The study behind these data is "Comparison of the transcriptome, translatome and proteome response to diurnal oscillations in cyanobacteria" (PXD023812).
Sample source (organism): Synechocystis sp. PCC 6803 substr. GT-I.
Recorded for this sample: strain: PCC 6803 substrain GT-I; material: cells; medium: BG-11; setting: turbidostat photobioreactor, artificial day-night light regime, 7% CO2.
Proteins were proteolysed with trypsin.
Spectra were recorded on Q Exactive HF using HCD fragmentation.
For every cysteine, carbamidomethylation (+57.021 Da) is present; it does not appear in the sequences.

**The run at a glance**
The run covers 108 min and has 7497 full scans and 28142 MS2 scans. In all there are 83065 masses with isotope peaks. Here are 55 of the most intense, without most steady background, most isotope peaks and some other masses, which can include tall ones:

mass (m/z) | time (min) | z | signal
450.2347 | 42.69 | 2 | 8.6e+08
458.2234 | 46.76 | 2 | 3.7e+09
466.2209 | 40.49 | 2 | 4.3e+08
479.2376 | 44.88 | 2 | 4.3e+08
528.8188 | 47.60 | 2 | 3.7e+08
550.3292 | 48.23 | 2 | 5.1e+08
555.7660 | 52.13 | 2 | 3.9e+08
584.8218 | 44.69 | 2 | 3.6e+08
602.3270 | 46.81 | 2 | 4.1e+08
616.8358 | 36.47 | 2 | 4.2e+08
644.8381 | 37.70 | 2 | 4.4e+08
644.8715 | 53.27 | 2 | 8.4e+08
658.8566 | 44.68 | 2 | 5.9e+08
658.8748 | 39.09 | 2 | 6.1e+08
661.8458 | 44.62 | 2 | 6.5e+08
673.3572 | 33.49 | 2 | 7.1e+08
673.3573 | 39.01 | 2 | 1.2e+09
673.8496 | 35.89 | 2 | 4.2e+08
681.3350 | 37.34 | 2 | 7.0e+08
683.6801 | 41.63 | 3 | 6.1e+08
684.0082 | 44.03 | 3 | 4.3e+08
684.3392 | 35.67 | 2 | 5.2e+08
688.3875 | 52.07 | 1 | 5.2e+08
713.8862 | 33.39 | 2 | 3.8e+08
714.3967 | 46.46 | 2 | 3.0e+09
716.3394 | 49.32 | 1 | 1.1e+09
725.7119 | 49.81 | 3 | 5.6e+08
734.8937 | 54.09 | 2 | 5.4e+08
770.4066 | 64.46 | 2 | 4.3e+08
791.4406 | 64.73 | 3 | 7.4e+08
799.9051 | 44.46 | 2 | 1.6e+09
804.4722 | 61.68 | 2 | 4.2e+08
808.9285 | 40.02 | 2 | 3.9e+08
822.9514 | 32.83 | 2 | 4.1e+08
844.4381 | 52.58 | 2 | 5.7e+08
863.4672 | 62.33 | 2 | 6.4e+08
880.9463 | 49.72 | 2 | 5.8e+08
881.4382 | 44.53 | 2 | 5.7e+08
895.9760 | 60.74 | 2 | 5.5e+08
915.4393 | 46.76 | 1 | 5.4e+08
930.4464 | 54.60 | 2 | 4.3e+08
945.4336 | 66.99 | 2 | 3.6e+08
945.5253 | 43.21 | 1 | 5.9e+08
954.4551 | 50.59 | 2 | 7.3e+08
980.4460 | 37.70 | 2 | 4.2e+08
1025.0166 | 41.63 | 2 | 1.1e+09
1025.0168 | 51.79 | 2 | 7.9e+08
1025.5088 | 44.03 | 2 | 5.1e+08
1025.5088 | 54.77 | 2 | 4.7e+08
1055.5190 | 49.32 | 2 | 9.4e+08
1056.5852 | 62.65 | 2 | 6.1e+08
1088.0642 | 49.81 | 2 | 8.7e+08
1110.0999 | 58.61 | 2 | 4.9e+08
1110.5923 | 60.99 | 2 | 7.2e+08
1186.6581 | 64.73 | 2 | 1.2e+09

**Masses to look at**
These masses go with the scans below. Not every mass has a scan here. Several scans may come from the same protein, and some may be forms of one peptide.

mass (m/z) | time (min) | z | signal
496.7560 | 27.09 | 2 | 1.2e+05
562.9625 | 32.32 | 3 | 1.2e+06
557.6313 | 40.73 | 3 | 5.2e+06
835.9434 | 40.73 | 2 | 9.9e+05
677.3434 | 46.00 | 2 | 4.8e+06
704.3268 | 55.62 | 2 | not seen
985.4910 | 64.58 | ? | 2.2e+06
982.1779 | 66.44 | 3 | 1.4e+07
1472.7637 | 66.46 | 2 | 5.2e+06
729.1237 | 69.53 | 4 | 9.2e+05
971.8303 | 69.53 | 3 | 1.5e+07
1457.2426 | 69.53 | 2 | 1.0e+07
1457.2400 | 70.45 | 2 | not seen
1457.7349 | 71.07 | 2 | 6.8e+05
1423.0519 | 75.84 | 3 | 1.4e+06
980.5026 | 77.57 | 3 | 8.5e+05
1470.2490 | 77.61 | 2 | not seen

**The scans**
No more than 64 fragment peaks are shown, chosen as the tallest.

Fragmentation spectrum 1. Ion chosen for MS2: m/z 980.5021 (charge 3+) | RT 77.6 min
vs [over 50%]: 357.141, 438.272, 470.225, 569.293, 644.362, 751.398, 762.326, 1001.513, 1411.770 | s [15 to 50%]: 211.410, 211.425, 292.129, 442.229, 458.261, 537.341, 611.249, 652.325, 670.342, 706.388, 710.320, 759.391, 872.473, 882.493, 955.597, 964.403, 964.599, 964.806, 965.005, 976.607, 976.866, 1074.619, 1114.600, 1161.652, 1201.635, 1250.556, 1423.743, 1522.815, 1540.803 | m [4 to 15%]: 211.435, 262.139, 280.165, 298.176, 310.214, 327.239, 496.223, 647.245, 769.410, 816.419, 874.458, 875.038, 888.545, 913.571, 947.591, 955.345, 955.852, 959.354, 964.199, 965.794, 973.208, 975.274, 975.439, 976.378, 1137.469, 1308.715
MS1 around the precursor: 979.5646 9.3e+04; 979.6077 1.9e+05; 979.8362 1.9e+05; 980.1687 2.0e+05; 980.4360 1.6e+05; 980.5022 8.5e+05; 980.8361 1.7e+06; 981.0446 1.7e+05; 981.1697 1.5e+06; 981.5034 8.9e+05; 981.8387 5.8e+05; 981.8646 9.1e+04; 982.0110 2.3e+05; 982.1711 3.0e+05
Possible peptides:
  [+26.0157]-SADGLVTVLMSGNQEPLSIEIDPSALEK (confidence 0.90)
Protein: Nucleoid-associated protein slr1847 (slr1847, P73057)
Matched peaks: {"y6": 644.362, "y13": 1411.770, "b5": 470.225, "b4": 357.141, "b8-H2O": 751.398, "b6": 569.293, "y9": 1001.513, "b7-H2O": 652.325, "y11": 1201.635, "y7": 759.391, "b9": 882.493, "y10": 1114.600, "y8": 872.473, "y13++": 706.388, "b7": 670.342, "a5": 442.229, "y14": 1540.803, "b8": 769.410, "int PLS": 298.176, "int PLS-H2O": 280.165}

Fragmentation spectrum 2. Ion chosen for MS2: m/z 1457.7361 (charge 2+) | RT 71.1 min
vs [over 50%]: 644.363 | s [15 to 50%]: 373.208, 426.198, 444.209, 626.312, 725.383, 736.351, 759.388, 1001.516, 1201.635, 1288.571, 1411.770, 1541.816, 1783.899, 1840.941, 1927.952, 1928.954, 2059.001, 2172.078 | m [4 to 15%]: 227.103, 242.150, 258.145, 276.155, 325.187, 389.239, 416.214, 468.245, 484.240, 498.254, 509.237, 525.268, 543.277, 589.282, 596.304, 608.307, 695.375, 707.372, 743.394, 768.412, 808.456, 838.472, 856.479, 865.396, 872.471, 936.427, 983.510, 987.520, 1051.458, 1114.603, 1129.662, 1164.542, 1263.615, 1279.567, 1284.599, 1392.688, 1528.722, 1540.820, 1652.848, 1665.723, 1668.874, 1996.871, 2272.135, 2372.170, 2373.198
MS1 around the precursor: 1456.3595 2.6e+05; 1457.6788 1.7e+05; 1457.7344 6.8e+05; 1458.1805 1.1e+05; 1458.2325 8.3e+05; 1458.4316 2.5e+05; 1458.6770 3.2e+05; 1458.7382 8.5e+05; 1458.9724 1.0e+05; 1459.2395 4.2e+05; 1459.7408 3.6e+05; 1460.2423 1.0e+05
Relative to scan 1, the neutral mass is about 25.03 Da lighter. Shared peaks include that scan's y6, y7, y8, y9, y10, y11, y13 and y14.
Possible peptides:
  SADGLVTVLMSGN[+0.9840]QEPLSIEIDPSALEK (confidence 0.95)
Protein: Nucleoid-associated protein slr1847 (slr1847, P73057)
Matched peaks: {"y6": 644.363, "y13": 1411.770, "y7": 759.388, "b8-H2O": 725.383, "y18 isotope": 1928.954, "y9": 1001.516, "b7-H2O": 626.312, "y18": 1927.952, "y11": 1201.635, "y19": 2059.001, "b5-H2O": 426.198, "y20": 2172.078, "b5": 444.209, "y16": 1783.899, "y14 isotope": 1541.816, "y15": 1668.874, "y14": 1540.820, "b9-H2O": 838.472, "b6-H2O": 525.268, "b6": 543.277, "b9": 856.479, "y8": 872.471, "int PSALE": 498.254, "b8": 743.394, "y10": 1114.603, "a5": 416.214, "b10": 987.520, "y3": 389.239, "y2": 276.155, "int EP": 227.103, "int QEPL": 468.245, "y2-H2O": 258.145, "y9-H2O": 983.510}

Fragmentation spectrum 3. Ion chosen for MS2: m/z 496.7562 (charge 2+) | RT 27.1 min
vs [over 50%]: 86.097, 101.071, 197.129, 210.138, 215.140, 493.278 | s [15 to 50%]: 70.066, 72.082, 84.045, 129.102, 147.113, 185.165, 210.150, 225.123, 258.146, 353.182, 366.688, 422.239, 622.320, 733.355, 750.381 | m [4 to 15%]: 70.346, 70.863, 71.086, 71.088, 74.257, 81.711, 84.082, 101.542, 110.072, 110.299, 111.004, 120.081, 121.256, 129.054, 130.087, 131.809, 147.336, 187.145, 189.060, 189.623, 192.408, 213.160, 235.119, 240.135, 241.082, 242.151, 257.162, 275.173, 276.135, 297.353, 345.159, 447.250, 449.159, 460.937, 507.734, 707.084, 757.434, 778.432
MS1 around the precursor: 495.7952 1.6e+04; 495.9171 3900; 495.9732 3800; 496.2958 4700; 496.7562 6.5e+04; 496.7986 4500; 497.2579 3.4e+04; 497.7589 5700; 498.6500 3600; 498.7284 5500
Possible peptides:
  ELQEAFQK (confidence 0.99)
Protein: Nucleoid-associated protein slr1847 (slr1847, P73057)
Matched peaks: {"a2": 215.140, "imm L/I": 86.097, "imm Q": 101.071, "y4": 493.278, "imm E-H2O": 84.045, "y5": 622.320, "y1": 147.113, "b3-H2O": 353.182, "y6-NH3": 733.355, "y2-NH3": 258.146, "y6": 750.381, "y6-H2O++": 366.688, "b2-H2O": 225.123, "y1-H2O": 129.102, "y3": 422.239, "imm F": 120.081, "y2-H2O": 257.162, "imm K-NH3": 84.082, "int FQ": 276.135, "y2": 275.173, "int LQ": 242.151, "y1-NH3": 130.087}

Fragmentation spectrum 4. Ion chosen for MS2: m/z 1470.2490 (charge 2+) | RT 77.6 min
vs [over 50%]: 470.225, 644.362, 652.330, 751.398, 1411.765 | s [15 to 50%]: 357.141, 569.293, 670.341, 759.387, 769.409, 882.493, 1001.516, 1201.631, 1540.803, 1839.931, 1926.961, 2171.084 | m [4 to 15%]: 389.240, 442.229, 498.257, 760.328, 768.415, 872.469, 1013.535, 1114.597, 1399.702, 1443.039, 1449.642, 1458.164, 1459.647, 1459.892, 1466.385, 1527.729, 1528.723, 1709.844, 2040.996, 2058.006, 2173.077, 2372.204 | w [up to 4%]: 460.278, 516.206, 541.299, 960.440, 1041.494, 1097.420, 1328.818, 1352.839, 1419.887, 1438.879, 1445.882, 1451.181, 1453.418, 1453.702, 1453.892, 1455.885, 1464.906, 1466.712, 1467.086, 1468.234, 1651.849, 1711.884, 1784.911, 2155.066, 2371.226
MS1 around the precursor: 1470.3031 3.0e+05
The same neutral mass as scan 1, in a different charge state and at about the same time. The peaks in common include that scan's y6, y7, y8, y9, y10, y11, y13 and y14.
Possible peptides:
  [+26.0157]-SADGLVTVLMSGNQEPLSIEIDPSALEK (confidence 0.90)
Protein: Nucleoid-associated protein slr1847 (slr1847, P73057)
Matched peaks: {"y6": 644.362, "b8-H2O": 751.398, "y13": 1411.765, "b7-H2O": 652.330, "b5": 470.225, "b9": 882.493, "b6": 569.293, "y9": 1001.516, "y7": 759.387, "b4": 357.141, "y18": 1926.961, "b8": 769.409, "b7": 670.341, "y20": 2171.084, "y11": 1201.631, "y17": 1839.931, "y14": 1540.803, "y19": 2058.006, "y8": 872.469, "b15": 1528.723, "b14": 1399.702, "b10": 1013.535, "y10": 1114.597, "a5": 442.229, "y3": 389.240, "int PSALE": 498.257, "y19-NH3": 2040.996, "y22": 2371.226, "a6": 541.299, "y15-NH3": 1651.849, "y4": 460.278}

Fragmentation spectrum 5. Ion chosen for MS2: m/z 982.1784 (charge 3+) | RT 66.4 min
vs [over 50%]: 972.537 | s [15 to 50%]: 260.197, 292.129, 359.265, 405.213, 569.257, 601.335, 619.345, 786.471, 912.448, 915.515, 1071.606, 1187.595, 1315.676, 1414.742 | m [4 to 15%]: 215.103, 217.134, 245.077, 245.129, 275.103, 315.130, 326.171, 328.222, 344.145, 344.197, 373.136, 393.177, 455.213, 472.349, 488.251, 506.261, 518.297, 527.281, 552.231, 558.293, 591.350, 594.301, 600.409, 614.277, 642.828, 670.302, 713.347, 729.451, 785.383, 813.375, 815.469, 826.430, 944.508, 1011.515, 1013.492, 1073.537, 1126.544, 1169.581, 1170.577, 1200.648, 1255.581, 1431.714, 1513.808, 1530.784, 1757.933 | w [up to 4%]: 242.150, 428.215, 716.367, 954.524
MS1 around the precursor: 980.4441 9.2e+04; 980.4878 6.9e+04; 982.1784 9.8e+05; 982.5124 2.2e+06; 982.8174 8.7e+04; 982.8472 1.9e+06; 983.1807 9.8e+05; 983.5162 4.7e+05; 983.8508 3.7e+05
Possible peptides:
  YQLLTPVEENPFVVDEVGEGEQIVLK (confidence 0.99)
Protein: Sll1033 protein (sll1033, P72756)
Matched peaks: {"y9": 972.537, "b2": 292.129, "y12": 1315.676, "y13": 1414.742, "y7": 786.471, "b5": 619.345, "b3": 405.213, "y10": 1071.606, "b10": 1187.595, "y2": 260.197, "int PVEEN": 569.257, "y3": 359.265, "y8": 915.515, "b5-H2O": 601.335, "y11": 1200.648, "b4": 518.297, "int VDE": 344.145, "y14": 1513.808, "int DE": 245.077, "y4": 472.349, "y5": 600.409, "int PF-CO": 217.134, "b10-NH3": 1170.577, "y16": 1757.933, "int PF": 245.129, "int VD": 215.103, "int PVEE": 455.213, "int PFV": 344.197, "b12": 1431.714, "int PFVVD": 558.293, "b7": 815.469, "y6": 729.451, "b13": 1530.784, "b10-H2O": 1169.581, "int LLT": 328.222, "int EEN": 373.136, "int GEQ": 315.130, "b8": 944.508, "a5": 591.350, "int PVE": 326.171, "b2-NH3": 275.103, "int QL": 242.150, "int GEQI": 428.215, "y9-H2O": 954.524}

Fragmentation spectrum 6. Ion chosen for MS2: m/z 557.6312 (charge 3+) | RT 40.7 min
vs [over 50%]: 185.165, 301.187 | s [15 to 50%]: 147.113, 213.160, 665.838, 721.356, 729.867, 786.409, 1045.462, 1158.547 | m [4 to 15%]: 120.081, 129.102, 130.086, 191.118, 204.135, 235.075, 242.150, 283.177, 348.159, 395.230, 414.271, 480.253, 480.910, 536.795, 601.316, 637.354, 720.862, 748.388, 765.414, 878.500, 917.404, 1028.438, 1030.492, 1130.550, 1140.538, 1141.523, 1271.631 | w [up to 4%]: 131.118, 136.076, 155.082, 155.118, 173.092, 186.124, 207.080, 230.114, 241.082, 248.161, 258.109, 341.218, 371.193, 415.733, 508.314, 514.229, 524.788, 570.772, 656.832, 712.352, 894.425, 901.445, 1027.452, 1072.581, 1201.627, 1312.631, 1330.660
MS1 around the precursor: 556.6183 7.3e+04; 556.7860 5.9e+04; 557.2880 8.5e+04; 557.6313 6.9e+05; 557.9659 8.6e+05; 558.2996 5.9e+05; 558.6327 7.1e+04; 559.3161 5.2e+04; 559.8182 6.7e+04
Possible peptides:
  VLQEELERMEIPGK (confidence 0.99)
Protein: Nucleoid-associated protein slr1847 (slr1847, P73057)
Matched peaks: {"y3": 301.187, "a2": 185.165, "y12++": 729.867, "y12-NH3++": 721.356, "y11++": 665.838, "b2": 213.160, "y1": 147.113, "y13++": 786.409, "y12-H2O++": 720.862, "y2": 204.135, "y1-H2O": 129.102, "y4": 414.271, "y3-H2O": 283.177, "y10++": 601.316, "int LQ": 242.150, "y1-NH3": 130.086, "y9++": 536.795, "y8++": 480.253, "int QE": 258.109, "y10": 1201.627, "y11": 1330.660, "y2-H2O": 186.124, "int PG": 155.082, "y9": 1072.581, "y11-H2O++": 656.832, "int LQE": 371.193, "int QE-CO": 230.114, "b3": 341.218, "y7++": 415.733}

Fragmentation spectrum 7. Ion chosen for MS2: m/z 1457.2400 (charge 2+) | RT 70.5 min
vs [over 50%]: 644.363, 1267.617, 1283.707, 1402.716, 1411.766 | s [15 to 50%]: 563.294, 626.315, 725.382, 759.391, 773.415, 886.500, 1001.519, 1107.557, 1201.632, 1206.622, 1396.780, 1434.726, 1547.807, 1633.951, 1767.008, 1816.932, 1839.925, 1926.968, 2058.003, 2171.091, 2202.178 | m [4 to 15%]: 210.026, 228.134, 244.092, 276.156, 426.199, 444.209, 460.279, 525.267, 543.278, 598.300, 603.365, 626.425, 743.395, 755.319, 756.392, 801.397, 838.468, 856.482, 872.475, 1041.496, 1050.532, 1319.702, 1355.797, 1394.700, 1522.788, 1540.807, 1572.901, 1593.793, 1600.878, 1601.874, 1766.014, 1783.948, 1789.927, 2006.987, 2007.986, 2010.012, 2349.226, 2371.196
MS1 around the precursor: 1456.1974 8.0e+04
Compared with scan 2, this peptide measures about 0.99 Da lighter. Recurring here: scan 2's y2, y6, y7, y8, y9, y11, y13 and y14. Moved by the same mass: scan 2's y18 to 1926.968, y19 to 2058.003, y20 to 2171.091.
Possible peptides:
  SADGLVTVLMSGNQEPLSIEIDPSALEK (confidence 0.99)
Protein: Nucleoid-associated protein slr1847 (slr1847, P73057)
Matched peaks: {"y6": 644.363, "y13": 1411.766, "y9": 1001.519, "y18": 1926.968, "y7": 759.391, "y17": 1839.925, "y20": 2171.091, "y19": 2058.003, "b7-H2O": 626.315, "y11": 1201.632, "b8-H2O": 725.382, "b8": 743.395, "b6": 543.278, "y14-H2O": 1522.788, "b9-H2O": 838.468, "y14": 1540.807, "b5": 444.209, "b9": 856.482, "y8": 872.475, "b6-H2O": 525.267, "b5-H2O": 426.199, "y22": 2371.196, "int ADG": 244.092, "y2": 276.156, "y4": 460.279}

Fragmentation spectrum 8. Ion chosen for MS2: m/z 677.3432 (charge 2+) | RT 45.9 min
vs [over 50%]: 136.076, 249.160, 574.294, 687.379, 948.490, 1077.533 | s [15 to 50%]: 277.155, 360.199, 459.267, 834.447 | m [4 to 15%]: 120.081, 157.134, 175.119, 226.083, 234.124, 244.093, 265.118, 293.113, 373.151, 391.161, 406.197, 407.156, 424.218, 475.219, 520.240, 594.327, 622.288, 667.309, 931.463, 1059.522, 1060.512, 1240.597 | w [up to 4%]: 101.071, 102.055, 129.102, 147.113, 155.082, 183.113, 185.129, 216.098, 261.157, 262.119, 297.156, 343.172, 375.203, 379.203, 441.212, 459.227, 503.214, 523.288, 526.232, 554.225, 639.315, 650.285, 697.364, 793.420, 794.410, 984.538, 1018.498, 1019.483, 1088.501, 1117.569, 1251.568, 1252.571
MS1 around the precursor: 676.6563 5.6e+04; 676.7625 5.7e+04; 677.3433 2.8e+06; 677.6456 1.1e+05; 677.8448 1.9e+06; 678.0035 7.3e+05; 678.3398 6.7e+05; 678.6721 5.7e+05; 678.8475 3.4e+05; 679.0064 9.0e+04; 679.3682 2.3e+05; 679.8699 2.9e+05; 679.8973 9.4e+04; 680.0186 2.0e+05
Possible peptides:
  LYENFIDVGQR (confidence 0.99)
Protein: Sll1033 protein (sll1033, P72756)
Matched peaks: {"a2": 249.160, "imm Y": 136.076, "y9": 1077.533, "y6": 687.379, "y5": 574.294, "y8": 948.490, "y4": 459.267, "b2": 277.155, "y7": 834.447, "y3": 360.199, "y9-NH3": 1060.512, "y10": 1240.597, "int YE": 293.113, "y9-H2O": 1059.522, "y1": 175.119, "imm F": 120.081, "int EN": 244.093, "int YEN": 407.156, "int YE-CO": 265.118, "b3": 406.197, "b5": 667.309, "y8-NH3": 931.463, "int ENF-H2O": 373.151, "int ENF": 391.161, "b4": 520.240, "int EN-H2O": 226.083, "int NF-CO": 234.124, "int NF": 262.119, "int YENF": 554.225, "b4-NH3": 503.214, "int NFI": 375.203, "imm Q": 101.071, "a5": 639.315, "y3-NH3": 343.172, "int EN-CO": 216.098, "imm E": 102.055, "b5-NH3": 650.285}

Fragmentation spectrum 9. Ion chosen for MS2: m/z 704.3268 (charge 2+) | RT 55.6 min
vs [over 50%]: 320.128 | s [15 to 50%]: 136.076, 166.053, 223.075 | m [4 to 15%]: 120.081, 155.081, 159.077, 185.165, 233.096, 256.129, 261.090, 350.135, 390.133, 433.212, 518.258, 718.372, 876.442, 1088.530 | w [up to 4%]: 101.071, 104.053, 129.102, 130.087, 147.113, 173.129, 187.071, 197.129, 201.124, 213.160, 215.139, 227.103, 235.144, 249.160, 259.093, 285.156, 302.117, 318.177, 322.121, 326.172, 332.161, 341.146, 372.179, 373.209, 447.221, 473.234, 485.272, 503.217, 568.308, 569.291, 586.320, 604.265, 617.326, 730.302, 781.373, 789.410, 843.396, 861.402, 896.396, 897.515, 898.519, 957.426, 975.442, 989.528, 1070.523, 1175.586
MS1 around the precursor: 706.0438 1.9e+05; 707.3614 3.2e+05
Possible peptides:
  MEELTSGLNLPGM[+15.9949] (confidence 0.99)
Protein: Nucleoid-associated protein slr1847 (slr1847, P73057)
Matched peaks: {"y3": 320.128, "y1": 166.053, "y2": 223.075, "b3": 390.133, "b2": 261.090, "y3-CH4SO": 256.129, "y4": 433.212, "y2-CH4SO": 159.077, "b10": 1088.530, "int PG": 155.081, "a2": 233.096, "b4": 503.217, "imm M": 104.053, "int EE": 259.093, "b5": 604.265, "b9": 975.442, "int EEL": 372.179, "y3-H2O": 302.117, "int LT": 215.139, "int LT-H2O": 197.129, "b8-H2O": 843.396, "b7-H2O": 730.302, "b8": 861.402, "b9-H2O": 957.426, "int GLN": 285.156, "b10-H2O": 1070.523}

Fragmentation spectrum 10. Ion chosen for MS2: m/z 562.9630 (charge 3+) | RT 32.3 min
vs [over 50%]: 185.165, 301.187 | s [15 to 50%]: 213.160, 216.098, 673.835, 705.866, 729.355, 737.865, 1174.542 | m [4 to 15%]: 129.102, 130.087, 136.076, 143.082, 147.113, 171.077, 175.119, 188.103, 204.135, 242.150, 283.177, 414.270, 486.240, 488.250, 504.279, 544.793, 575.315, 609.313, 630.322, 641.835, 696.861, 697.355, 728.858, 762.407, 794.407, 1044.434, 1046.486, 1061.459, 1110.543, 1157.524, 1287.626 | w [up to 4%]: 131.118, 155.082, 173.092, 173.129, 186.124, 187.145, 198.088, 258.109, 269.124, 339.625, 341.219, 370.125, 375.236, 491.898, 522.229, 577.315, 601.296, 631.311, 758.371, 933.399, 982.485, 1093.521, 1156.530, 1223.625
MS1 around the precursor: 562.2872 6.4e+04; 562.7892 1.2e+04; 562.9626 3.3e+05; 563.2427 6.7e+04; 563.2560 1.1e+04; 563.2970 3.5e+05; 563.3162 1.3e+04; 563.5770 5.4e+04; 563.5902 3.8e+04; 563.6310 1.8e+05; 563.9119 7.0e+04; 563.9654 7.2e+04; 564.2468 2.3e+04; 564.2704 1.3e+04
Compared with scan 6, this peptide measures about 16.00 Da heavier. Recurring here: that scan's b2, b3, y1, y2, y3 and y4. Shifted by that mass, divided by the ion's charge: scan 6's y8++ to 488.250, y9++ to 544.793, y10++ to 609.313, y11++ to 673.835, y12++ to 737.865.
Possible peptides:
  VLQEELERM[+15.9949]EIPGK (confidence 0.99)
Protein: Nucleoid-associated protein slr1847 (slr1847, P73057)
Matched peaks: {"y3": 301.187, "a2": 185.165, "y12++": 737.865, "y12-NH3++": 729.355, "b2": 213.160, "y11++": 673.835, "y12-CH4SO++": 705.866, "y13++": 794.407, "y1": 147.113, "y2": 204.135, "y12-H2O++": 728.858, "y1-H2O": 129.102, "int LQ": 242.150, "y10++": 609.313, "y11-CH4SO++": 641.835, "y3-H2O": 283.177, "y13-CH4SO++": 762.407, "y4": 414.270, "y9++": 544.793, "y8++": 488.250, "y1-NH3": 130.087, "b3": 341.219, "y10-CH4SO++": 577.315, "int QE": 258.109, "int PG": 155.082, "y2-H2O": 186.124}

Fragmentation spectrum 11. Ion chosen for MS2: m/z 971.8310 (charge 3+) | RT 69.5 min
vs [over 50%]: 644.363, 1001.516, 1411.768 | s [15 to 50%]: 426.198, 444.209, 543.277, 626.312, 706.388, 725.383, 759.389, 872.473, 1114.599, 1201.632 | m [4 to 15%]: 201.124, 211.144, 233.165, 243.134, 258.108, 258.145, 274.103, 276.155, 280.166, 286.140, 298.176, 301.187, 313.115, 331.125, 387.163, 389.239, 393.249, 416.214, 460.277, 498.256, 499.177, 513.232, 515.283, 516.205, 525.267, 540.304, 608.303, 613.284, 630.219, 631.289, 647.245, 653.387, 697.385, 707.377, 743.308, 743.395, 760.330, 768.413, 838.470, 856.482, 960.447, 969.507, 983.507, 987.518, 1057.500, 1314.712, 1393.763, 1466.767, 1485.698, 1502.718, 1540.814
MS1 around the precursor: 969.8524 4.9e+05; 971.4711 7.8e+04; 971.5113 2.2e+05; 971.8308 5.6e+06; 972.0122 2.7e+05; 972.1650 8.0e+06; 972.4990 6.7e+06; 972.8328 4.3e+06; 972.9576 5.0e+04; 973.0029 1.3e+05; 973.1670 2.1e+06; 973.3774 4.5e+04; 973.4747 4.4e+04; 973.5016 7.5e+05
Same neutral mass as scan 7, in a different charge state. Shared peaks include that scan's y4, y6, y7, y8, y9, y11, y13 and y14.
Possible peptides:
  SADGLVTVLMSGNQEPLSIEIDPSALEK (confidence 0.99)
Protein: Nucleoid-associated protein slr1847 (slr1847, P73057)
Matched peaks: {"y6": 644.363, "y13": 1411.768, "y9": 1001.516, "y11": 1201.632, "y8": 872.473, "y7": 759.389, "y10": 1114.599, "b8-H2O": 725.383, "b5-H2O": 426.198, "b7-H2O": 626.312, "y13++": 706.388, "b5": 444.209, "b6": 543.277, "b6-H2O": 525.267, "int PLS-H2O": 280.166, "int PLS": 298.176, "a5": 416.214, "b9": 856.482, "int PL": 211.144, "b8": 743.395, "b15": 1502.718, "b9-H2O": 838.470, "y14": 1540.814, "int PSALE": 498.256, "y3": 389.239, "b4-H2O": 313.115, "int PLSIE": 540.304, "int DGL": 286.140, "y2-H2O": 258.145, "y12": 1314.712, "b4": 331.125, "y2": 276.155, "y9-H2O": 983.507, "int VT": 201.124, "b10-H2O": 969.507, "a6": 515.283, "int QE": 258.108, "b10": 987.518, "y13-H2O++": 697.385, "y4": 460.277, "y13-H2O": 1393.763, "int IE": 243.134, "b3": 274.103, "int PLSIEI": 653.387, "int SGNQ": 387.163, "b15-NH3": 1485.698}

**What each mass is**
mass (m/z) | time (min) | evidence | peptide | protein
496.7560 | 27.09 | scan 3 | ELQEAFQK | slr1847
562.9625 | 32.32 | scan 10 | VLQEELERM[+15.9949]EIPGK | slr1847
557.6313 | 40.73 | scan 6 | VLQEELERMEIPGK | slr1847
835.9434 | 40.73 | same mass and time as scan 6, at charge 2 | VLQEELERMEIPGK | slr1847
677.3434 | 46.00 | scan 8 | LYENFIDVGQR | Sll1033 protein (P72756)
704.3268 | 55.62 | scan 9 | MEELTSGLNLPGM[+15.9949] | slr1847
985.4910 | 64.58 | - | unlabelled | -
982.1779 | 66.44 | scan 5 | YQLLTPVEENPFVVDEVGEGEQIVLK | Sll1033 protein (P72756)
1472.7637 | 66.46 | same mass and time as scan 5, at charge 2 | YQLLTPVEENPFVVDEVGEGEQIVLK | Sll1033 protein (P72756)
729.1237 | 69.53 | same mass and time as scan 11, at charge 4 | SADGLVTVLMSGNQEPLSIEIDPSALEK | slr1847
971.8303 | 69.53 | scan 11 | SADGLVTVLMSGNQEPLSIEIDPSALEK | slr1847
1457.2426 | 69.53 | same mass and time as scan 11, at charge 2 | SADGLVTVLMSGNQEPLSIEIDPSALEK | slr1847
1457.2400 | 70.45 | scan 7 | SADGLVTVLMSGNQEPLSIEIDPSALEK | slr1847
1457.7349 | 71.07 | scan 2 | SADGLVTVLMSGN[+0.9840]QEPLSIEIDPSALEK | slr1847
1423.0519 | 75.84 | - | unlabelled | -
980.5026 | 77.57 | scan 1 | [+26.0157]-SADGLVTVLMSGNQEPLSIEIDPSALEK | slr1847
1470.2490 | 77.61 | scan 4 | [+26.0157]-SADGLVTVLMSGNQEPLSIEIDPSALEK | slr1847

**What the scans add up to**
- Scans 1, 2, 3, 4, 6, 7, 9, 10 and 11: 4 peptides of Nucleoid-associated protein slr1847 (slr1847, P73057). These scans cover residues 16-23, 33-74 and 102-114 of its 114 residues.
- Scans 5 and 8: 2 peptides of Sll1033 protein (sll1033, P72756). These scans cover residues 82-118 of its 668 residues.